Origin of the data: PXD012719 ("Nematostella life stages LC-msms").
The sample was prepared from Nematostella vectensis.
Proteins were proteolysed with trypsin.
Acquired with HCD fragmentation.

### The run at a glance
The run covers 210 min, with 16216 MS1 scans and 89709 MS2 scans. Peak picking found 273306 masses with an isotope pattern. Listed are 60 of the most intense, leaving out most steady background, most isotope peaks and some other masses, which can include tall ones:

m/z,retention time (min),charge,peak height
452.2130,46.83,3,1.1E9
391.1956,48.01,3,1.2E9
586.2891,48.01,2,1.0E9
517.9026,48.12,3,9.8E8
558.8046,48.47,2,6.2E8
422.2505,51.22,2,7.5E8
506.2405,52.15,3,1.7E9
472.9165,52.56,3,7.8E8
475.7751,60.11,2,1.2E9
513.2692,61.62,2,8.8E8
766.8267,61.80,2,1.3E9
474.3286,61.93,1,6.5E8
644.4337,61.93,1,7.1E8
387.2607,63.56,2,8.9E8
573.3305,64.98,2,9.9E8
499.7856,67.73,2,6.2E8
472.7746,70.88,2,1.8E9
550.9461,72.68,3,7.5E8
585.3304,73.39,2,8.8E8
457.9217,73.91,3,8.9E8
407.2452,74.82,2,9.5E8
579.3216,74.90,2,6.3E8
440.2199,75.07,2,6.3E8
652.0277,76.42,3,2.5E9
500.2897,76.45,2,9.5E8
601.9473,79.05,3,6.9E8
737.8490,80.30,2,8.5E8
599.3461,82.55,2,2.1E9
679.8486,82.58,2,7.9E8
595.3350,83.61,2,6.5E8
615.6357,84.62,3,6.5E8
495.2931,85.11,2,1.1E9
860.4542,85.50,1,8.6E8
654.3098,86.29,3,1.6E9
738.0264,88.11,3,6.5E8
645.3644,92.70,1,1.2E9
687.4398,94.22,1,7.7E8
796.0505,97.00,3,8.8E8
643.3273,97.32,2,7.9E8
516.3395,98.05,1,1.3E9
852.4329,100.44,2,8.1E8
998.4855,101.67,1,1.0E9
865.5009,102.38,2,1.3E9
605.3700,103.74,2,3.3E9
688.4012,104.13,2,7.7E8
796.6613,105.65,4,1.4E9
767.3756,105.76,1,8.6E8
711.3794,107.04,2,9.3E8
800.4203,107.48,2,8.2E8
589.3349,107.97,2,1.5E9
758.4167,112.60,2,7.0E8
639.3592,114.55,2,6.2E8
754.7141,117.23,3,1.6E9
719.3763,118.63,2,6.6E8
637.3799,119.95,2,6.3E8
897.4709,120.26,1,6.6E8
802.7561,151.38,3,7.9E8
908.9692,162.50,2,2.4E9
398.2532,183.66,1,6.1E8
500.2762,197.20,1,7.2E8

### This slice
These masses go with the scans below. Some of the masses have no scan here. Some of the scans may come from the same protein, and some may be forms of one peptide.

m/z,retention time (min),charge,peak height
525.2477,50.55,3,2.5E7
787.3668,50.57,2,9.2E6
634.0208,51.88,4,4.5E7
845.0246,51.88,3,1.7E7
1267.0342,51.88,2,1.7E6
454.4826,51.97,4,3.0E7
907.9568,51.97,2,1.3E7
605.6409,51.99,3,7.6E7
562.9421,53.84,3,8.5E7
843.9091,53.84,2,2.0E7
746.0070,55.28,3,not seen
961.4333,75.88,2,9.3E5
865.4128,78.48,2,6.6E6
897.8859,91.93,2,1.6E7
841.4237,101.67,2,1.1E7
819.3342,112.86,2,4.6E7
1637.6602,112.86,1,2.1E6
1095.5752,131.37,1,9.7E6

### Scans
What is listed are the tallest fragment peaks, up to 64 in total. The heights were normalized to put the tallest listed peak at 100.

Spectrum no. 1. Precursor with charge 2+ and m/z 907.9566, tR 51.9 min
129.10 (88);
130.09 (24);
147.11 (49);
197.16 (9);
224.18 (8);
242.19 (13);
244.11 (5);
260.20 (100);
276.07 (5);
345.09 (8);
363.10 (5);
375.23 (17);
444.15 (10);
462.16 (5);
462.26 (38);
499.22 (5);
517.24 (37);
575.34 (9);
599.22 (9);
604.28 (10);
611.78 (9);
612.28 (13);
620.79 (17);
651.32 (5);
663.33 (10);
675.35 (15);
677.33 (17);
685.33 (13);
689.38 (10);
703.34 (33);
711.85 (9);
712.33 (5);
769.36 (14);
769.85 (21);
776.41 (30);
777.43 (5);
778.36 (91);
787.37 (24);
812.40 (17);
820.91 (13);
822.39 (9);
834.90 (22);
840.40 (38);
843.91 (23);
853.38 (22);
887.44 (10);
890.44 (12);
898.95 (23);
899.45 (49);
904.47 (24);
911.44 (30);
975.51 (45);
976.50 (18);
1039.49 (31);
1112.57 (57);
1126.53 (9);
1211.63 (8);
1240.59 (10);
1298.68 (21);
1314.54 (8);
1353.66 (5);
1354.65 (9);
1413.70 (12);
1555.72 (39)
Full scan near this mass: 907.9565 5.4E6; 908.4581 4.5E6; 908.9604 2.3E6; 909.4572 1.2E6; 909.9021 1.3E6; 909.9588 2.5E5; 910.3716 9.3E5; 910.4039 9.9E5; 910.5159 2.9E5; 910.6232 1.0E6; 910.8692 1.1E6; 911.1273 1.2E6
Top candidate: KLC(cam)DSVHAQSNLSDIK (high, 99%)
Marked peaks:
129.10 (88) <y1-H2O>;
130.09 (24) <y1-NH3>;
147.11 (49) <y1>;
197.16 (9) <unassigned>;
224.18 (8) <b2-H2O>;
242.19 (13) <b2>;
244.11 (5) <unassigned>;
260.20 (100) <y2>;
276.07 (5) <int. C(cam)D>;
345.09 (8) <int. C(cam)DS-H2O>;
363.10 (5) <int. C(cam)DS>;
375.23 (17) <y3>;
444.15 (10) <unassigned>;
462.16 (5) <int. C(cam)DSV>;
462.26 (38) <y4>;
499.22 (5) <unassigned>;
517.24 (37) <b4>;
575.34 (9) <y5>;
599.22 (9) <unassigned>;
604.28 (10) <b5>;
611.78 (9) <b11-H2O^2+>;
612.28 (13) <b11-NH3^2+>;
620.79 (17) <b11^2+>;
651.32 (5) <unassigned>;
663.33 (10) <unassigned>;
675.35 (15) <a6>;
677.33 (17) <b12^2+>;
685.33 (13) <b6-H2O>;
689.38 (10) <y6>;
703.34 (33) <b6>;
711.85 (9) <b13-H2O^2+>;
712.33 (5) <b13-NH3^2+>;
769.36 (14) <b14-H2O^2+>;
769.85 (21) <b14-NH3^2+>;
776.41 (30) <y7>;
777.43 (5) <unassigned>;
778.36 (91) <b14^2+>;
787.37 (24) <y14^2+>;
812.40 (17) <unassigned>;
820.91 (13) <unassigned>;
822.39 (9) <b7-H2O>;
834.90 (22) <b15^2+>;
840.40 (38) <b7>;
843.91 (23) <y15^2+>;
853.38 (22) <unassigned>;
887.44 (10) <y8-NH3>;
890.44 (12) <unassigned>;
898.95 (23) <precursor-H2O^2+>;
899.45 (49) <precursor-NH3^2+>;
904.47 (24) <y8>;
911.44 (30) <b8>;
975.51 (45) <y9>;
976.50 (18) <unassigned>;
1039.49 (31) <b9>;
1112.57 (57) <y10>;
1126.53 (9) <b10>;
1211.63 (8) <y11>;
1240.59 (10) <b11>;
1298.68 (21) <y12>;
1314.54 (8) <unassigned>;
1353.66 (5) <b12>;
1354.65 (9) <unassigned>;
1413.70 (12) <y13>;
1555.72 (39) <b14>

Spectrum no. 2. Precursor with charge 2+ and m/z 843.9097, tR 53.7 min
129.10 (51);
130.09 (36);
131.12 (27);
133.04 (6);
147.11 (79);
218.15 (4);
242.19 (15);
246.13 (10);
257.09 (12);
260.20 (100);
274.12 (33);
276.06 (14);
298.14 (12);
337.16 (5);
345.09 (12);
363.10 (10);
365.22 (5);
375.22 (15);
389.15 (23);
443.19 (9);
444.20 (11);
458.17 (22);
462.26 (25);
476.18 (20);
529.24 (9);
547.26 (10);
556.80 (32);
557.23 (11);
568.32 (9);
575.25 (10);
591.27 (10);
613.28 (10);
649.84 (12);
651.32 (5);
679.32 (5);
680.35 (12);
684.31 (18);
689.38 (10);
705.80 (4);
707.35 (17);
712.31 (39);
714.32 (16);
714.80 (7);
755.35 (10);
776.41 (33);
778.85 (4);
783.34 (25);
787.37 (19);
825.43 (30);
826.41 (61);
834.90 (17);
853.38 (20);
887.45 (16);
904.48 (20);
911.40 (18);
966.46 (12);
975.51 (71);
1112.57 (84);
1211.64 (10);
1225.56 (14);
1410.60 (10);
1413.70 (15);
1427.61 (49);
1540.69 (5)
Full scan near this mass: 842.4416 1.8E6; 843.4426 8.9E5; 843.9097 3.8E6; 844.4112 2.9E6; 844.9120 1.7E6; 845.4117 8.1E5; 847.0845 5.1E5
Against scan 1, this peptide measures about 128.09 Da lighter. Recurring here: that scan's y6, y7, y8, y9, y10, y11, y13 and y14^2+. Moved by the same mass: that scan's b4 to 389.15 (b3 here), b5 to 476.18 (b4 here), b6 to 575.25 (b5 here), b7 to 712.31 (b6 here), b8 to 783.34 (b7 here).
Top candidate: LC(cam)DSVHAQSNLSDIK (high, 99%)
Marked peaks:
129.10 (51) <y1-H2O>;
130.09 (36) <y1-NH3>;
131.12 (27) <unassigned>;
133.04 (6) <immonium C(cam)>;
147.11 (79) <y1>;
218.15 (4) <unassigned>;
242.19 (15) <y2-H2O>;
246.13 (10) <a2>;
257.09 (12) <unassigned>;
260.20 (100) <y2>;
274.12 (33) <b2>;
276.06 (14) <int. C(cam)D>;
298.14 (12) <unassigned>;
337.16 (5) <int. HAQ>;
345.09 (12) <int. C(cam)DS-H2O>;
363.10 (10) <int. C(cam)DS>;
365.22 (5) <unassigned>;
375.22 (15) <y3>;
389.15 (23) <b3>;
443.19 (9) <unassigned>;
444.20 (11) <unassigned>;
458.17 (22) <b4-H2O>;
462.26 (25) <y4>;
476.18 (20) <b4>;
529.24 (9) <unassigned>;
547.26 (10) <a5>;
556.80 (32) <unassigned>;
557.23 (11) <b5-H2O>;
568.32 (9) <unassigned>;
575.25 (10) <b5>;
591.27 (10) <unassigned>;
613.28 (10) <b11^2+>;
649.84 (12) <y12^2+>;
651.32 (5) <unassigned>;
679.32 (5) <unassigned>;
680.35 (12) <unassigned>;
684.31 (18) <a6>;
689.38 (10) <y6>;
705.80 (4) <b13-NH3^2+>;
707.35 (17) <y13^2+>;
712.31 (39) <b6>;
714.32 (16) <b13^2+>;
714.80 (7) <unassigned>;
755.35 (10) <a7>;
776.41 (33) <y7>;
778.85 (4) <y14-NH3^2+>;
783.34 (25) <b7>;
787.37 (19) <y14^2+>;
825.43 (30) <unassigned>;
826.41 (61) <unassigned>;
834.90 (17) <precursor-H2O^2+>;
853.38 (20) <unassigned>;
887.45 (16) <y8-NH3>;
904.48 (20) <y8>;
911.40 (18) <b8>;
966.46 (12) <unassigned>;
975.51 (71) <y9>;
1112.57 (84) <y10>;
1211.64 (10) <y11>;
1225.56 (14) <b11>;
1410.60 (10) <b13-NH3>;
1413.70 (15) <y13>;
1427.61 (49) <b13>;
1540.69 (5) <b14>

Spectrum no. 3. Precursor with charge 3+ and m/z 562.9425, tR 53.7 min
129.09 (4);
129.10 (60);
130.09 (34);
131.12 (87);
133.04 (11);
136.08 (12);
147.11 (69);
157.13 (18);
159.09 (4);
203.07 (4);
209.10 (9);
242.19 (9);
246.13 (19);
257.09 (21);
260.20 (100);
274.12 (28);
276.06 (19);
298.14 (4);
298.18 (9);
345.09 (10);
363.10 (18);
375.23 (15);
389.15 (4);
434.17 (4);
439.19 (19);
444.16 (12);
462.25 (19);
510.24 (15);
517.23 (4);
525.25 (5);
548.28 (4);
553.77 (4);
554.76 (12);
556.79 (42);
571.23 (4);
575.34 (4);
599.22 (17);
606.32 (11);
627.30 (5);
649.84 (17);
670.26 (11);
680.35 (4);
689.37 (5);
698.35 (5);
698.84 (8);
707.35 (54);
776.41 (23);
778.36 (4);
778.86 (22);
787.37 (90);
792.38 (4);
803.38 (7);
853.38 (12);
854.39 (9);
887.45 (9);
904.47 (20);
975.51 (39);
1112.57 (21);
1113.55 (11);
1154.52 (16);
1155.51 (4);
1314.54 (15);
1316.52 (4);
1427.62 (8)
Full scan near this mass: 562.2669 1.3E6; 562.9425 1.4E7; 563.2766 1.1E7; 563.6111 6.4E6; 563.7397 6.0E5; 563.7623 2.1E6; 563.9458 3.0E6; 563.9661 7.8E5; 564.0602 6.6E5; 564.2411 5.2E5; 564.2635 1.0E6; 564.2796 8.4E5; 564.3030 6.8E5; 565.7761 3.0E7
Same neutral mass as scan 2, at another charge and at about the same time. Shared peaks include that scan's y6, y7, y8, y9, y10, y12^2+, y13^2+ and y14^2+.
Top candidate: LC(cam)DSVHAQSNLSDIK (high, 99%)
Marked peaks:
129.09 (4) <unassigned>;
129.10 (60) <y1-H2O>;
130.09 (34) <y1-NH3>;
131.12 (87) <unassigned>;
133.04 (11) <immonium C(cam)>;
136.08 (12) <unassigned>;
147.11 (69) <y1>;
157.13 (18) <unassigned>;
159.09 (4) <unassigned>;
203.07 (4) <int. DS>;
209.10 (9) <int. HA>;
242.19 (9) <y2-H2O>;
246.13 (19) <a2>;
257.09 (21) <unassigned>;
260.20 (100) <y2>;
274.12 (28) <b2>;
276.06 (19) <int. C(cam)D>;
298.14 (4) <unassigned>;
298.18 (9) <unassigned>;
345.09 (10) <int. C(cam)DS-H2O>;
363.10 (18) <int. C(cam)DS>;
375.23 (15) <y3>;
389.15 (4) <b3>;
434.17 (4) <unassigned>;
439.19 (19) <int. DSVH>;
444.16 (12) <unassigned>;
462.25 (19) <y4>;
510.24 (15) <unassigned>;
517.23 (4) <unassigned>;
525.25 (5) <y14^3+>;
548.28 (4) <unassigned>;
553.77 (4) <unassigned>;
554.76 (12) <unassigned>;
556.79 (42) <y10^2+>;
571.23 (4) <unassigned>;
575.34 (4) <y5>;
599.22 (17) <unassigned>;
606.32 (11) <y11^2+>;
627.30 (5) <unassigned>;
649.84 (17) <y12^2+>;
670.26 (11) <unassigned>;
680.35 (4) <unassigned>;
689.37 (5) <y6>;
698.35 (5) <y13-H2O^2+>;
698.84 (8) <y13-NH3^2+>;
707.35 (54) <y13^2+>;
776.41 (23) <y7>;
778.36 (4) <y14-H2O^2+>;
778.86 (22) <y14-NH3^2+>;
787.37 (90) <y14^2+>;
792.38 (4) <unassigned>;
803.38 (7) <unassigned>;
853.38 (12) <unassigned>;
854.39 (9) <unassigned>;
887.45 (9) <y8-NH3>;
904.47 (20) <y8>;
975.51 (39) <y9>;
1112.57 (21) <y10>;
1113.55 (11) <unassigned>;
1154.52 (16) <unassigned>;
1155.51 (4) <unassigned>;
1314.54 (15) <unassigned>;
1316.52 (4) <unassigned>;
1427.62 (8) <b13>

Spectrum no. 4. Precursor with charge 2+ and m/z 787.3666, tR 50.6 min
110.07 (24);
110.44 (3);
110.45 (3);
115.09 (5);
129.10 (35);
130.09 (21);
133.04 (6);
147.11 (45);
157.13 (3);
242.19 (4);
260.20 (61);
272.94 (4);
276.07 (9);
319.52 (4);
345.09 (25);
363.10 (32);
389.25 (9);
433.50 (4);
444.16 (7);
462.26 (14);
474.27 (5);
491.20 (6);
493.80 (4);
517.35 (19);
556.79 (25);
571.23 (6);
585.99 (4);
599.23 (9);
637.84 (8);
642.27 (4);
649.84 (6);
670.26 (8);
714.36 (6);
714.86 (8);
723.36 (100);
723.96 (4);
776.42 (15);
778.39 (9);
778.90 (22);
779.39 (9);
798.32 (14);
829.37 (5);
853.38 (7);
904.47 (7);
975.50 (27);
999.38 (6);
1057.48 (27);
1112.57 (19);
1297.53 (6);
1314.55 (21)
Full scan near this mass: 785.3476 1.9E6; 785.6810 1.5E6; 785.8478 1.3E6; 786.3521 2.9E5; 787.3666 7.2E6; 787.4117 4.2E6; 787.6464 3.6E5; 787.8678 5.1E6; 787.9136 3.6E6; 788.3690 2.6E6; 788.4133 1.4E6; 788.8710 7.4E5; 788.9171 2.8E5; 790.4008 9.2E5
Relative to scan 2, the neutral mass is about 113.09 Da lighter. The peaks in common include scan 2's y1, y2, y4, y7, y8, y9, y10 and y12^2+. Shifted by that mass: scan 2's b3 to 276.07 (b2 here), b4 to 363.10 (b3 here), b6 to 599.23 (b5 here), b7 to 670.26 (b6 here), b8 to 798.32 (b7 here).
Top candidate: C(cam)DSVHAQSNLSDIK (high, 99%)
Marked peaks:
110.07 (24) <immonium H>;
110.44 (3) <unassigned>;
110.45 (3) <unassigned>;
115.09 (5) <unassigned>;
129.10 (35) <y1-H2O>;
130.09 (21) <y1-NH3>;
133.04 (6) <a1>;
147.11 (45) <y1>;
157.13 (3) <unassigned>;
242.19 (4) <unassigned>;
260.20 (61) <y2>;
272.94 (4) <unassigned>;
276.07 (9) <b2>;
319.52 (4) <unassigned>;
345.09 (25) <b3-H2O>;
363.10 (32) <b3>;
389.25 (9) <unassigned>;
433.50 (4) <unassigned>;
444.16 (7) <b4-H2O>;
462.26 (14) <y4>;
474.27 (5) <unassigned>;
491.20 (6) <b9-H2O^2+>;
493.80 (4) <unassigned>;
517.35 (19) <unassigned>;
556.79 (25) <y10^2+>;
571.23 (6) <a5>;
585.99 (4) <unassigned>;
599.23 (9) <b5>;
637.84 (8) <unassigned>;
642.27 (4) <a6>;
649.84 (6) <y12^2+>;
670.26 (8) <b6>;
714.36 (6) <unassigned>;
714.86 (8) <unassigned>;
723.36 (100) <unassigned>;
723.96 (4) <unassigned>;
776.42 (15) <y7>;
778.39 (9) <unassigned>;
778.90 (22) <unassigned>;
779.39 (9) <unassigned>;
798.32 (14) <b7>;
829.37 (5) <unassigned>;
853.38 (7) <unassigned>;
904.47 (7) <y8>;
975.50 (27) <y9>;
999.38 (6) <b9>;
1057.48 (27) <unassigned>;
1112.57 (19) <y10>;
1297.53 (6) <b12-NH3>;
1314.55 (21) <b12>

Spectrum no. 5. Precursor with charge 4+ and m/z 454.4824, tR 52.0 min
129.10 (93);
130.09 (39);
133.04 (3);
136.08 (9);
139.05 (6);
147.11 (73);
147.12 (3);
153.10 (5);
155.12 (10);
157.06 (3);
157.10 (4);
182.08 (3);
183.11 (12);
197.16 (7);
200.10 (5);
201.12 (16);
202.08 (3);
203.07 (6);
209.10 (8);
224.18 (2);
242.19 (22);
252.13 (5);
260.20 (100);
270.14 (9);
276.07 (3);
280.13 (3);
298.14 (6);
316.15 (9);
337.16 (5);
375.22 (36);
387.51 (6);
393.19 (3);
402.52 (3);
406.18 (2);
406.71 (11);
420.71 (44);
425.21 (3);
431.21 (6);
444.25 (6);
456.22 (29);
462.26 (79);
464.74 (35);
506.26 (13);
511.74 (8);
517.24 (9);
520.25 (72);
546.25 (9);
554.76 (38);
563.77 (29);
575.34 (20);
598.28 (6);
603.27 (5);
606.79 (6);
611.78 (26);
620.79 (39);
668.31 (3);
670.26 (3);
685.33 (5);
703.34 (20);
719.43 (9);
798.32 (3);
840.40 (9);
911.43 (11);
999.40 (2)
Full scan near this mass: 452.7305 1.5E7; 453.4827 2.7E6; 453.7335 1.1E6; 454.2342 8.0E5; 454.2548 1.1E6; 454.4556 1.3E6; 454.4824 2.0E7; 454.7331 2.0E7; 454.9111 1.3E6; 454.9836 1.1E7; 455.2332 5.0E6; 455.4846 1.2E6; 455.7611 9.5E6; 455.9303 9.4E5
The same neutral mass as scan 1, in a different charge state and at about the same time. Shared peaks include that scan's b6, b7, b11^2+, y1, y2, y3, y4 and y5.
Top candidate: KLC(cam)DSVHAQSNLSDIK (high, 99%)
Marked peaks:
129.10 (93) <y1-H2O>;
130.09 (39) <y1-NH3>;
133.04 (3) <immonium C(cam)>;
136.08 (9) <unassigned>;
139.05 (6) <unassigned>;
147.11 (73) <y1>;
147.12 (3) <unassigned>;
153.10 (5) <unassigned>;
155.12 (10) <unassigned>;
157.06 (3) <unassigned>;
157.10 (4) <unassigned>;
182.08 (3) <unassigned>;
183.11 (12) <int. LS-H2O>;
197.16 (7) <unassigned>;
200.10 (5) <int. AQ>;
201.12 (16) <int. LS>;
202.08 (3) <int. SN>;
203.07 (6) <int. DS>;
209.10 (8) <int. HA>;
224.18 (2) <b2-H2O>;
242.19 (22) <b2>;
252.13 (5) <unassigned>;
260.20 (100) <y2>;
270.14 (9) <unassigned>;
276.07 (3) <int. C(cam)D>;
280.13 (3) <unassigned>;
298.14 (6) <int. LSD-H2O>;
316.15 (9) <int. LSD>;
337.16 (5) <int. HAQ>;
375.22 (36) <y3>;
387.51 (6) <unassigned>;
393.19 (3) <unassigned>;
402.52 (3) <unassigned>;
406.18 (2) <unassigned>;
406.71 (11) <unassigned>;
420.71 (44) <b7^2+>;
425.21 (3) <unassigned>;
431.21 (6) <unassigned>;
444.25 (6) <y4-H2O>;
456.22 (29) <b8^2+>;
462.26 (79) <y4>;
464.74 (35) <unassigned>;
506.26 (13) <unassigned>;
511.74 (8) <b9-NH3^2+>;
517.24 (9) <b4>;
520.25 (72) <b9^2+>;
546.25 (9) <unassigned>;
554.76 (38) <b10-H2O^2+>;
563.77 (29) <b10^2+>;
575.34 (20) <y5>;
598.28 (6) <unassigned>;
603.27 (5) <unassigned>;
606.79 (6) <unassigned>;
611.78 (26) <b11-H2O^2+>;
620.79 (39) <b11^2+>;
668.31 (3) <unassigned>;
670.26 (3) <unassigned>;
685.33 (5) <b6-H2O>;
703.34 (20) <b6>;
719.43 (9) <unassigned>;
798.32 (3) <unassigned>;
840.40 (9) <b7>;
911.43 (11) <unassigned>;
999.40 (2) <unassigned>

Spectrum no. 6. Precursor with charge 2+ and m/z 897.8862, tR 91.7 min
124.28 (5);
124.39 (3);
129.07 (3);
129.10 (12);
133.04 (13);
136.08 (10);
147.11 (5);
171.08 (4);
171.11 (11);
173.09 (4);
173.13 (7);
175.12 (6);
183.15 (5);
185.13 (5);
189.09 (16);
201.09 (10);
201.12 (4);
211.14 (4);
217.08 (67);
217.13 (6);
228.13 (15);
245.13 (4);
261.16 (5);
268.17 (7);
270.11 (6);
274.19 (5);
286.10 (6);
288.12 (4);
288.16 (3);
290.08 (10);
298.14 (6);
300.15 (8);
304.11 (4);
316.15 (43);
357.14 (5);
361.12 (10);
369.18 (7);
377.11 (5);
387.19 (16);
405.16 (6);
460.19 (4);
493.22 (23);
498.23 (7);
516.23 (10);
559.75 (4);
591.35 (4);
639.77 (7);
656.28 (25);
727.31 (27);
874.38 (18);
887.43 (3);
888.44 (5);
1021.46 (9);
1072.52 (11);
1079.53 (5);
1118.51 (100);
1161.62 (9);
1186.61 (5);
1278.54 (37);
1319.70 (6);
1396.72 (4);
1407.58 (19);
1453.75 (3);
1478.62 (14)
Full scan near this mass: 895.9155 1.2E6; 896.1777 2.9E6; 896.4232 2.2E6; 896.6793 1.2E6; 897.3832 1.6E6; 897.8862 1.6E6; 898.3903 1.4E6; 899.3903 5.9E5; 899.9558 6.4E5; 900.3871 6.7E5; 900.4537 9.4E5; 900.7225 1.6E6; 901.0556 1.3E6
Top candidate: SEVAEC(cam)PFFAYGC(cam)TR isolated at M+1 (high, 99%)
Marked peaks:
124.28 (5) <unassigned>;
124.39 (3) <unassigned>;
129.07 (3) <unassigned>;
129.10 (12) <unassigned>;
133.04 (13) <immonium C(cam)>;
136.08 (10) <immonium Y>;
147.11 (5) <unassigned>;
171.08 (4) <unassigned>;
171.11 (11) <int. VA>;
173.09 (4) <int. AE-CO>;
173.13 (7) <unassigned>;
175.12 (6) <y1>;
183.15 (5) <unassigned>;
185.13 (5) <unassigned>;
189.09 (16) <a2>;
201.09 (10) <int. AE>;
201.12 (4) <unassigned>;
211.14 (4) <unassigned>;
217.08 (67) <b2>;
217.13 (6) <int. PF-CO>;
228.13 (15) <unassigned>;
245.13 (4) <int. PF>;
261.16 (5) <unassigned>;
268.17 (7) <unassigned>;
270.11 (6) <unassigned>;
274.19 (5) <unassigned>;
286.10 (6) <unassigned>;
288.12 (4) <unassigned>;
288.16 (3) <a3>;
290.08 (10) <int. EC(cam)>;
298.14 (6) <b3-H2O>;
300.15 (8) <int. EVA>;
304.11 (4) <unassigned>;
316.15 (43) <b3>;
357.14 (5) <unassigned>;
361.12 (10) <int. AEC(cam)>;
369.18 (7) <b4-H2O>;
377.11 (5) <unassigned>;
387.19 (16) <b4>;
405.16 (6) <int. C(cam)PF>;
460.19 (4) <int. VAEC(cam)>;
493.22 (23) <y4>;
498.23 (7) <unassigned>;
516.23 (10) <b5>;
559.75 (4) <y9^2+>;
591.35 (4) <unassigned>;
639.77 (7) <y10^2+>;
656.28 (25) <y5>;
727.31 (27) <y6>;
874.38 (18) <y7>;
887.43 (3) <unassigned>;
888.44 (5) <unassigned>;
1021.46 (9) <y8>;
1072.52 (11) <unassigned>;
1079.53 (5) <unassigned>;
1118.51 (100) <y9>;
1161.62 (9) <unassigned>;
1186.61 (5) <unassigned>;
1278.54 (37) <y10>;
1319.70 (6) <unassigned>;
1396.72 (4) <unassigned>;
1407.58 (19) <y11>;
1453.75 (3) <unassigned>;
1478.62 (14) <y12>

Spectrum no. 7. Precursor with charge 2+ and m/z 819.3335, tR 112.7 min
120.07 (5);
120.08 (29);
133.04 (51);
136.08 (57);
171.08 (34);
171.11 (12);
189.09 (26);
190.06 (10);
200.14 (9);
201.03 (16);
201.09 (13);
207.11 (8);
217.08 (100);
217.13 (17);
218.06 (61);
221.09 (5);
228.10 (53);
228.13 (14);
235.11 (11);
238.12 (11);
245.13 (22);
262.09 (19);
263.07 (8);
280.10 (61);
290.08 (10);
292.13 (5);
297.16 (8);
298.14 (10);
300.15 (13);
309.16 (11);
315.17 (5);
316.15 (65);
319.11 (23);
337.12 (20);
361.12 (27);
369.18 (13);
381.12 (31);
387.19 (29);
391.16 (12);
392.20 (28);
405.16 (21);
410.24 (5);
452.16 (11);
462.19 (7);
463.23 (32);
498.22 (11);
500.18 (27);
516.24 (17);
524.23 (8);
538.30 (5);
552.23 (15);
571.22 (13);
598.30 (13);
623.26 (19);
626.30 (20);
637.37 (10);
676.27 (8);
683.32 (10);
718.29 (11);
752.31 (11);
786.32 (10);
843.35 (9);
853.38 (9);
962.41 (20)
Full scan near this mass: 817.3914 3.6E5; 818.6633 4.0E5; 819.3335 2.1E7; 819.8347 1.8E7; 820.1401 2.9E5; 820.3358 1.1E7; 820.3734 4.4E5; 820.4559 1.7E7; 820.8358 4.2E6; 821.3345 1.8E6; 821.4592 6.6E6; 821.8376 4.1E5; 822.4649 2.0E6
Top candidate: SEVAEC(cam)PFFAYGC(cam)T (high, 99%)
Marked peaks:
120.07 (5) <y1>;
120.08 (29) <immonium F>;
133.04 (51) <immonium C(cam)>;
136.08 (57) <immonium Y>;
171.08 (34) <unassigned>;
171.11 (12) <int. VA>;
189.09 (26) <a2>;
190.06 (10) <int. GC(cam)-CO>;
200.14 (9) <unassigned>;
201.03 (16) <unassigned>;
201.09 (13) <int. AE>;
207.11 (8) <int. AY-CO>;
217.08 (100) <b2>;
217.13 (17) <int. PF-CO>;
218.06 (61) <int. GC(cam)>;
221.09 (5) <int. YG>;
228.10 (53) <unassigned>;
228.13 (14) <unassigned>;
235.11 (11) <int. AY>;
238.12 (11) <unassigned>;
245.13 (22) <int. PF>;
262.09 (19) <y2-H2O>;
263.07 (8) <unassigned>;
280.10 (61) <y2>;
290.08 (10) <int. EC(cam)>;
292.13 (5) <int. AYG>;
297.16 (8) <unassigned>;
298.14 (10) <b3-H2O>;
300.15 (13) <int. EVA>;
309.16 (11) <unassigned>;
315.17 (5) <unassigned>;
316.15 (65) <b3>;
319.11 (23) <y3-H2O>;
337.12 (20) <y3>;
361.12 (27) <int. AEC(cam)>;
369.18 (13) <b4-H2O>;
381.12 (31) <int. YGC(cam)>;
387.19 (29) <b4>;
391.16 (12) <unassigned>;
392.20 (28) <int. PFF>;
405.16 (21) <int. C(cam)PF>;
410.24 (5) <unassigned>;
452.16 (11) <int. AYGC(cam)>;
462.19 (7) <unassigned>;
463.23 (32) <int. PFFA>;
498.22 (11) <b5-H2O>;
500.18 (27) <y4>;
516.24 (17) <unassigned>;
524.23 (8) <unassigned>;
538.30 (5) <unassigned>;
552.23 (15) <int. C(cam)PFF>;
571.22 (13) <y5>;
598.30 (13) <unassigned>;
623.26 (19) <unassigned>;
626.30 (20) <int. PFFAY>;
637.37 (10) <unassigned>;
676.27 (8) <b6>;
683.32 (10) <int. PFFAYG>;
718.29 (11) <y6>;
752.31 (11) <unassigned>;
786.32 (10) <unassigned>;
843.35 (9) <unassigned>;
853.38 (9) <unassigned>;
962.41 (20) <y8>

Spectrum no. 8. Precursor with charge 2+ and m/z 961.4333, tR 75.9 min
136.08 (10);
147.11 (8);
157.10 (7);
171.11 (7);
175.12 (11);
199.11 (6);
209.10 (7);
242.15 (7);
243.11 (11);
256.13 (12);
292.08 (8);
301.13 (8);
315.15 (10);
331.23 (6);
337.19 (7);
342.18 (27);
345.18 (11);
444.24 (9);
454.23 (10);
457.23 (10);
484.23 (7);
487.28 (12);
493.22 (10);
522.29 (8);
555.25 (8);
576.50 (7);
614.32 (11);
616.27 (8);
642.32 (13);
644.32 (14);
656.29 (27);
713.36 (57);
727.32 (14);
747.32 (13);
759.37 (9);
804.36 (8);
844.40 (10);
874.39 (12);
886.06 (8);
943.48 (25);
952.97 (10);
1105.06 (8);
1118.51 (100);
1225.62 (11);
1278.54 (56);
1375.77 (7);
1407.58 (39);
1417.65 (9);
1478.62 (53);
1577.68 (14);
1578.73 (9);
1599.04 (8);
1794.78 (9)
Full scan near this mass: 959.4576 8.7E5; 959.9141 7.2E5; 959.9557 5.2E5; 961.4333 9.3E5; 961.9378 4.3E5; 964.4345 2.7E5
Top candidate: KSEVAEC(cam)PFFAYGC(cam)TR (high, 99%)
Marked peaks:
136.08 (10) <immonium Y>;
147.11 (8) <unassigned>;
157.10 (7) <unassigned>;
171.11 (7) <int. VA>;
175.12 (11) <y1>;
199.11 (6) <b2-NH3>;
209.10 (7) <unassigned>;
242.15 (7) <unassigned>;
243.11 (11) <unassigned>;
256.13 (12) <unassigned>;
292.08 (8) <unassigned>;
301.13 (8) <unassigned>;
315.15 (10) <unassigned>;
331.23 (6) <unassigned>;
337.19 (7) <unassigned>;
342.18 (27) <unassigned>;
345.18 (11) <b3>;
444.24 (9) <b4>;
454.23 (10) <unassigned>;
457.23 (10) <unassigned>;
484.23 (7) <unassigned>;
487.28 (12) <unassigned>;
493.22 (10) <y4>;
522.29 (8) <unassigned>;
555.25 (8) <unassigned>;
576.50 (7) <unassigned>;
614.32 (11) <unassigned>;
616.27 (8) <unassigned>;
642.32 (13) <unassigned>;
644.32 (14) <b6>;
656.29 (27) <y5>;
713.36 (57) <unassigned>;
727.32 (14) <y6>;
747.32 (13) <unassigned>;
759.37 (9) <unassigned>;
804.36 (8) <b7>;
844.40 (10) <unassigned>;
874.39 (12) <y7>;
886.06 (8) <unassigned>;
943.48 (25) <unassigned>;
952.97 (10) <unassigned>;
1105.06 (8) <unassigned>;
1118.51 (100) <y9>;
1225.62 (11) <unassigned>;
1278.54 (56) <y10>;
1375.77 (7) <unassigned>;
1407.58 (39) <y11>;
1417.65 (9) <unassigned>;
1478.62 (53) <y12>;
1577.68 (14) <y13>;
1578.73 (9) <unassigned>;
1599.04 (8) <unassigned>;
1794.78 (9) <unassigned>

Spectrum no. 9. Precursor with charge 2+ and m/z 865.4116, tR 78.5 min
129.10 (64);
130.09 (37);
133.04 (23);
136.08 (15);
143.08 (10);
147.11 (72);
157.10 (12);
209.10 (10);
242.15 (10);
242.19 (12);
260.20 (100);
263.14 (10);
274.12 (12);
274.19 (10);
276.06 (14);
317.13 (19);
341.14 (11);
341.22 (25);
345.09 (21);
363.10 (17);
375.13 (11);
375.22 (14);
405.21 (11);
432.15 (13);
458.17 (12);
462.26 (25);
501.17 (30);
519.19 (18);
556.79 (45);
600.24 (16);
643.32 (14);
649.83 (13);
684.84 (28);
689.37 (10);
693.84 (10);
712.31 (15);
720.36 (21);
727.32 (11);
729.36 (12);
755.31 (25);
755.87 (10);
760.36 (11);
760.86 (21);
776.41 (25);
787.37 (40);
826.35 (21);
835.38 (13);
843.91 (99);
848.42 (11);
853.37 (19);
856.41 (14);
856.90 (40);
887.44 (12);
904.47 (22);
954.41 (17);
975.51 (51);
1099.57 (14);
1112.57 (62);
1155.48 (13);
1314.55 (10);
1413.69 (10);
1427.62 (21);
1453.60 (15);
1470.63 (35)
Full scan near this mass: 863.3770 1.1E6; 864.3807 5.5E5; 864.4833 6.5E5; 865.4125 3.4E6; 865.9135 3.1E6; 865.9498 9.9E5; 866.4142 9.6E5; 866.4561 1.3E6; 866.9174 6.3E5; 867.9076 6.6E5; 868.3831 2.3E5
Relative to scan 3, the neutral mass is about 43.00 Da heavier. Shared peaks include scan 3's y4, y6, y7, y8, y9, y10, y10^2+ and y14^2+. Shifted by that mass: scan 3's b2 to 317.13, b3 to 432.15, b13 to 1470.63.
Top candidate: (carb)-LC(cam)DSVHAQSNLSDIK (fairly high, 90%)
Marked peaks:
129.10 (64) <a1>;
130.09 (37) <y1-NH3>;
133.04 (23) <immonium C(cam)>;
136.08 (15) <unassigned>;
143.08 (10) <unassigned>;
147.11 (72) <y1>;
157.10 (12) <b1>;
209.10 (10) <int. HA>;
242.15 (10) <unassigned>;
242.19 (12) <y2-H2O>;
260.20 (100) <y2>;
263.14 (10) <unassigned>;
274.12 (12) <unassigned>;
274.19 (10) <unassigned>;
276.06 (14) <int. C(cam)D>;
317.13 (19) <b2>;
341.14 (11) <unassigned>;
341.22 (25) <unassigned>;
345.09 (21) <int. C(cam)DS-H2O>;
363.10 (17) <int. C(cam)DS>;
375.13 (11) <unassigned>;
375.22 (14) <y3>;
405.21 (11) <unassigned>;
432.15 (13) <b3>;
458.17 (12) <unassigned>;
462.26 (25) <y4>;
501.17 (30) <b4-H2O>;
519.19 (18) <b4>;
556.79 (45) <y10^2+>;
600.24 (16) <b5-H2O>;
643.32 (14) <unassigned>;
649.83 (13) <unassigned>;
684.84 (28) <unassigned>;
689.37 (10) <y6>;
693.84 (10) <unassigned>;
712.31 (15) <unassigned>;
720.36 (21) <unassigned>;
727.32 (11) <a6>;
729.36 (12) <unassigned>;
755.31 (25) <b6>;
755.87 (10) <unassigned>;
760.36 (11) <unassigned>;
760.86 (21) <unassigned>;
776.41 (25) <y7>;
787.37 (40) <y14^2+>;
826.35 (21) <b7>;
835.38 (13) <unassigned>;
843.91 (99) <unassigned>;
848.42 (11) <unassigned>;
853.37 (19) <unassigned>;
856.41 (14) <precursor-H2O^2+>;
856.90 (40) <precursor-NH3^2+>;
887.44 (12) <y8-NH3>;
904.47 (22) <y8>;
954.41 (17) <b8>;
975.51 (51) <y9>;
1099.57 (14) <unassigned>;
1112.57 (62) <y10>;
1155.48 (13) <b10>;
1314.55 (10) <unassigned>;
1413.69 (10) <y13>;
1427.62 (21) <unassigned>;
1453.60 (15) <b13-NH3>;
1470.63 (35) <b13>

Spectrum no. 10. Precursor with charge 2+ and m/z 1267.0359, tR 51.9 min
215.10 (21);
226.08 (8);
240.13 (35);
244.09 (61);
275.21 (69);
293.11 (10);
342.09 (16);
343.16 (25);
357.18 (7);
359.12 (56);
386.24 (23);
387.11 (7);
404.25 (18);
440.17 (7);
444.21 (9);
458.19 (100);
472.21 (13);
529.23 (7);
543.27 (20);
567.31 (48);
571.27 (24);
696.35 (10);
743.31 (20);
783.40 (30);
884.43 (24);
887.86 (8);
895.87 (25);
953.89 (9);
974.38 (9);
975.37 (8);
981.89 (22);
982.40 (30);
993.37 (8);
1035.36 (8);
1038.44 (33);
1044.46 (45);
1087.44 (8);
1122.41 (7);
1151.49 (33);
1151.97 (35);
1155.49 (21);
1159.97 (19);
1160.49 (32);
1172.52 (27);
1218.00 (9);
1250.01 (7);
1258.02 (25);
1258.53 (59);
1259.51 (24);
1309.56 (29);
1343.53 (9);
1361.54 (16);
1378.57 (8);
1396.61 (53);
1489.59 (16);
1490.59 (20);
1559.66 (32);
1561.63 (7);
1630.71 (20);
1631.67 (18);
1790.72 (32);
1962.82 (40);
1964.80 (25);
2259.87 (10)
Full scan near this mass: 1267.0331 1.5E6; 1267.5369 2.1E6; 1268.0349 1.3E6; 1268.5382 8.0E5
Top candidate: VDQDIGDC(cam)AYSHQC(cam)TSEYEKK (high, 99%)
Marked peaks:
215.10 (21) <b2>;
226.08 (8) <unassigned>;
240.13 (35) <unassigned>;
244.09 (61) <int. DQ>;
275.21 (69) <y2>;
293.11 (10) <int. EY>;
342.09 (16) <unassigned>;
343.16 (25) <b3>;
357.18 (7) <int. QDI>;
359.12 (56) <int. DQD>;
386.24 (23) <y3-H2O>;
387.11 (7) <unassigned>;
404.25 (18) <y3>;
440.17 (7) <b4-H2O>;
444.21 (9) <unassigned>;
458.19 (100) <b4>;
472.21 (13) <unassigned>;
529.23 (7) <unassigned>;
543.27 (20) <a5>;
567.31 (48) <y4>;
571.27 (24) <b5>;
696.35 (10) <y5>;
743.31 (20) <b7>;
783.40 (30) <y6>;
884.43 (24) <y7>;
887.86 (8) <unassigned>;
895.87 (25) <y14^2+>;
953.89 (9) <unassigned>;
974.38 (9) <b9>;
975.37 (8) <b17-NH3^2+>;
981.89 (22) <y16^2+>;
982.40 (30) <y16^2+ M+1>;
993.37 (8) <unassigned>;
1035.36 (8) <unassigned>;
1038.44 (33) <y17^2+>;
1044.46 (45) <y8>;
1087.44 (8) <y18-NH3^2+>;
1122.41 (7) <unassigned>;
1151.49 (33) <y19-NH3^2+>;
1151.97 (35) <unassigned>;
1155.49 (21) <y9-NH3>;
1159.97 (19) <y19^2+>;
1160.49 (32) <unassigned>;
1172.52 (27) <y9>;
1218.00 (9) <unassigned>;
1250.01 (7) <unassigned>;
1258.02 (25) <precursor-H2O^2+>;
1258.53 (59) <precursor-NH3^2+>;
1259.51 (24) <unassigned>;
1309.56 (29) <y10>;
1343.53 (9) <b12-H2O>;
1361.54 (16) <b12>;
1378.57 (8) <unassigned>;
1396.61 (53) <y11>;
1489.59 (16) <b13>;
1490.59 (20) <b13 M+1>;
1559.66 (32) <y12>;
1561.63 (7) <unassigned>;
1630.71 (20) <y13>;
1631.67 (18) <unassigned>;
1790.72 (32) <y14>;
1962.82 (40) <y16>;
1964.80 (25) <unassigned>;
2259.87 (10) <unassigned>

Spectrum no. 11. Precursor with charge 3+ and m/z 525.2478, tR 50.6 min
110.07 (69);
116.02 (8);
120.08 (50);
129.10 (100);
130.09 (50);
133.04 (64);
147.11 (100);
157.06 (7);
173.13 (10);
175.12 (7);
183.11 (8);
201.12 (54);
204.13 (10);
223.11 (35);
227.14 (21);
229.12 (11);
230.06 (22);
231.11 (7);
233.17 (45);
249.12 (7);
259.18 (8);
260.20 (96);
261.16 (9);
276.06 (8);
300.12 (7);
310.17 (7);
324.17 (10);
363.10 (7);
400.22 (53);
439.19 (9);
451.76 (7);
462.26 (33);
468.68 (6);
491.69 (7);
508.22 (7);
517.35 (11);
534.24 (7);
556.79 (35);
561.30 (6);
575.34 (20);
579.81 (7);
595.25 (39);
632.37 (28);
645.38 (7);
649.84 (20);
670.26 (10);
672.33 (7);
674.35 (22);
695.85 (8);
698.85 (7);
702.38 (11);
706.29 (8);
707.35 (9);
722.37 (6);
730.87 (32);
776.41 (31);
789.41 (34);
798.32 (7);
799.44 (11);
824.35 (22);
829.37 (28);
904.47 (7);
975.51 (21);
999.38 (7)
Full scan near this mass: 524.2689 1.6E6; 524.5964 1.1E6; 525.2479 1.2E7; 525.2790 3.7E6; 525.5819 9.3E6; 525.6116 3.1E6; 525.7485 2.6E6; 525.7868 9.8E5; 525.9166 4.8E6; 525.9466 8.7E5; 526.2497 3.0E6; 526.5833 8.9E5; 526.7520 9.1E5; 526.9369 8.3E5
Same neutral mass as scan 4, at another charge and at about the same time. The peaks in common include that scan's y1, y2, y4, y7, y8, y9, y10^2+ and y12^2+.
Top candidate: C(cam)DSVHAQSNLSDIK (high, 99%)
Marked peaks:
110.07 (69) <immonium H>;
116.02 (8) <unassigned>;
120.08 (50) <unassigned>;
129.10 (100) <y1-H2O>;
130.09 (50) <y1-NH3>;
133.04 (64) <a1>;
147.11 (100) <y1>;
157.06 (7) <unassigned>;
173.13 (10) <int. LS-CO>;
175.12 (7) <unassigned>;
183.11 (8) <int. LS-H2O>;
201.12 (54) <int. LS>;
204.13 (10) <unassigned>;
223.11 (35) <unassigned>;
227.14 (21) <unassigned>;
229.12 (11) <int. DI>;
230.06 (22) <unassigned>;
231.11 (7) <unassigned>;
233.17 (45) <unassigned>;
249.12 (7) <unassigned>;
259.18 (8) <unassigned>;
260.20 (96) <y2>;
261.16 (9) <unassigned>;
276.06 (8) <b2>;
300.12 (7) <b5^2+>;
310.17 (7) <unassigned>;
324.17 (10) <int. SVH>;
363.10 (7) <b3>;
400.22 (53) <unassigned>;
439.19 (9) <int. DSVH>;
451.76 (7) <unassigned>;
462.26 (33) <y4>;
468.68 (6) <unassigned>;
491.69 (7) <b9-NH3^2+>;
508.22 (7) <unassigned>;
517.35 (11) <unassigned>;
534.24 (7) <unassigned>;
556.79 (35) <y10^2+>;
561.30 (6) <unassigned>;
575.34 (20) <y5>;
579.81 (7) <unassigned>;
595.25 (39) <unassigned>;
632.37 (28) <unassigned>;
645.38 (7) <unassigned>;
649.84 (20) <y12^2+>;
670.26 (10) <b6>;
672.33 (7) <unassigned>;
674.35 (22) <unassigned>;
695.85 (8) <unassigned>;
698.85 (7) <unassigned>;
702.38 (11) <unassigned>;
706.29 (8) <unassigned>;
707.35 (9) <y13^2+>;
722.37 (6) <unassigned>;
730.87 (32) <unassigned>;
776.41 (31) <y7>;
789.41 (34) <unassigned>;
798.32 (7) <b7>;
799.44 (11) <unassigned>;
824.35 (22) <unassigned>;
829.37 (28) <unassigned>;
904.47 (7) <y8>;
975.51 (21) <y9>;
999.38 (7) <unassigned>

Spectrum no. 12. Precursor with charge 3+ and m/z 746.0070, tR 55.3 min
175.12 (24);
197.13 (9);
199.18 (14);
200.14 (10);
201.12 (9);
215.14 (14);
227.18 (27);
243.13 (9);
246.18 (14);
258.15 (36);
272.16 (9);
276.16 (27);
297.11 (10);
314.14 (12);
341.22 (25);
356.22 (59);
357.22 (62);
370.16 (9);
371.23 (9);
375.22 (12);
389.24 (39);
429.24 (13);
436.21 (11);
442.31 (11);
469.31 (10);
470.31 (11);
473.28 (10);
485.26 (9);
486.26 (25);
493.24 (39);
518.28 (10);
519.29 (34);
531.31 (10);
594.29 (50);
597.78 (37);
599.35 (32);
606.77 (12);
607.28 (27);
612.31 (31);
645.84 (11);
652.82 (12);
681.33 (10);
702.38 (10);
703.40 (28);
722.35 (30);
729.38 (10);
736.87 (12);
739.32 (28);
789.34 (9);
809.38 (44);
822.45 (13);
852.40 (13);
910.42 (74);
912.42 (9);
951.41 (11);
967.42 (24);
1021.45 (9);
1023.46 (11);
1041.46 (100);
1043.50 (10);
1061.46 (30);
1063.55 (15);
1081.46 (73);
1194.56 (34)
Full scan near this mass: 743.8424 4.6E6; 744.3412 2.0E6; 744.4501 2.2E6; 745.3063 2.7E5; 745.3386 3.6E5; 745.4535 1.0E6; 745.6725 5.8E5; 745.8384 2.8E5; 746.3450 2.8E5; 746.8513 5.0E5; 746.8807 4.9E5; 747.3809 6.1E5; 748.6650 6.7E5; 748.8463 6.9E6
Top candidate: HQGGSSQGLDNIMTSQTGSSSR isolated at M+1 (high, 99%)
Marked peaks:
175.12 (24) <y1>;
197.13 (9) <unassigned>;
199.18 (14) <unassigned>;
200.14 (10) <unassigned>;
201.12 (9) <unassigned>;
215.14 (14) <unassigned>;
227.18 (27) <unassigned>;
243.13 (9) <unassigned>;
246.18 (14) <unassigned>;
258.15 (36) <unassigned>;
272.16 (9) <unassigned>;
276.16 (27) <unassigned>;
297.11 (10) <unassigned>;
314.14 (12) <unassigned>;
341.22 (25) <unassigned>;
356.22 (59) <unassigned>;
357.22 (62) <unassigned>;
370.16 (9) <b8^2+>;
371.23 (9) <unassigned>;
375.22 (12) <unassigned>;
389.24 (39) <unassigned>;
429.24 (13) <unassigned>;
436.21 (11) <y4>;
442.31 (11) <unassigned>;
469.31 (10) <unassigned>;
470.31 (11) <unassigned>;
473.28 (10) <unassigned>;
485.26 (9) <unassigned>;
486.26 (25) <unassigned>;
493.24 (39) <y5>;
518.28 (10) <unassigned>;
519.29 (34) <unassigned>;
531.31 (10) <unassigned>;
594.29 (50) <y6>;
597.78 (37) <b12^2+>;
599.35 (32) <unassigned>;
606.77 (12) <unassigned>;
607.28 (27) <unassigned>;
612.31 (31) <unassigned>;
645.84 (11) <unassigned>;
652.82 (12) <unassigned>;
681.33 (10) <unassigned>;
702.38 (10) <unassigned>;
703.40 (28) <unassigned>;
722.35 (30) <y7>;
729.38 (10) <unassigned>;
736.87 (12) <unassigned>;
739.32 (28) <b8>;
789.34 (9) <unassigned>;
809.38 (44) <y8>;
822.45 (13) <unassigned>;
852.40 (13) <b9>;
910.42 (74) <y9>;
912.42 (9) <unassigned>;
951.41 (11) <unassigned>;
967.42 (24) <b10>;
1021.45 (9) <unassigned>;
1023.46 (11) <y10-H2O>;
1041.46 (100) <y10>;
1043.50 (10) <unassigned>;
1061.46 (30) <unassigned>;
1063.55 (15) <unassigned>;
1081.46 (73) <b11>;
1194.56 (34) <b12>

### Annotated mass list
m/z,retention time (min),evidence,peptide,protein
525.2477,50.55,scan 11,C(cam)DSVHAQSNLSDIK,Uncharacterized protein (A7SDT8)
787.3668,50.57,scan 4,C(cam)DSVHAQSNLSDIK,Uncharacterized protein (A7SDT8)
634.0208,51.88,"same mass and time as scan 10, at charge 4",VDQDIGDC(cam)AYSHQC(cam)TSEYEKK,Uncharacterized protein (A7SDT8)
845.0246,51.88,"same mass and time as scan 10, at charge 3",VDQDIGDC(cam)AYSHQC(cam)TSEYEKK,Uncharacterized protein (A7SDT8)
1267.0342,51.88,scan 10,VDQDIGDC(cam)AYSHQC(cam)TSEYEKK,Uncharacterized protein (A7SDT8)
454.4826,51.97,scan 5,KLC(cam)DSVHAQSNLSDIK,Uncharacterized protein (A7SDT8)
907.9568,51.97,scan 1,KLC(cam)DSVHAQSNLSDIK,Uncharacterized protein (A7SDT8)
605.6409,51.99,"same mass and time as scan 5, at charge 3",KLC(cam)DSVHAQSNLSDIK,Uncharacterized protein (A7SDT8)
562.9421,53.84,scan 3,LC(cam)DSVHAQSNLSDIK,Uncharacterized protein (A7SDT8)
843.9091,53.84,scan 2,LC(cam)DSVHAQSNLSDIK,Uncharacterized protein (A7SDT8)
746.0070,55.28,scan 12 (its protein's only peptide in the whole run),HQGGSSQGLDNIMTSQTGSSSR isolated at M+1,UBA domain-containing protein (A7SYP6) (rests on one peptide)
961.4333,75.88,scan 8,KSEVAEC(cam)PFFAYGC(cam)TR,Uncharacterized protein (A7SDT8)
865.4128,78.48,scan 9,(carb)-LC(cam)DSVHAQSNLSDIK,Uncharacterized protein (A7SDT8)
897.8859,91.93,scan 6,SEVAEC(cam)PFFAYGC(cam)TR isolated at M+1,Uncharacterized protein (A7SDT8)
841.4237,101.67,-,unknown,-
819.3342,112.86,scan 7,SEVAEC(cam)PFFAYGC(cam)T,Uncharacterized protein (A7SDT8)
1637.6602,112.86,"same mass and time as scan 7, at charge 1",SEVAEC(cam)PFFAYGC(cam)T,Uncharacterized protein (A7SDT8)
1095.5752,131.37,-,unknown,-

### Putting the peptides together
- Scans 1, 2, 3, 4, 5, 6, 7, 8, 9, 10 and 11: 7 peptides of Uncharacterized protein (NEMVEDRAFT_v1g210724, A7SDT8). These scans cover residues 41-56 and 68-103 of its 118 residues.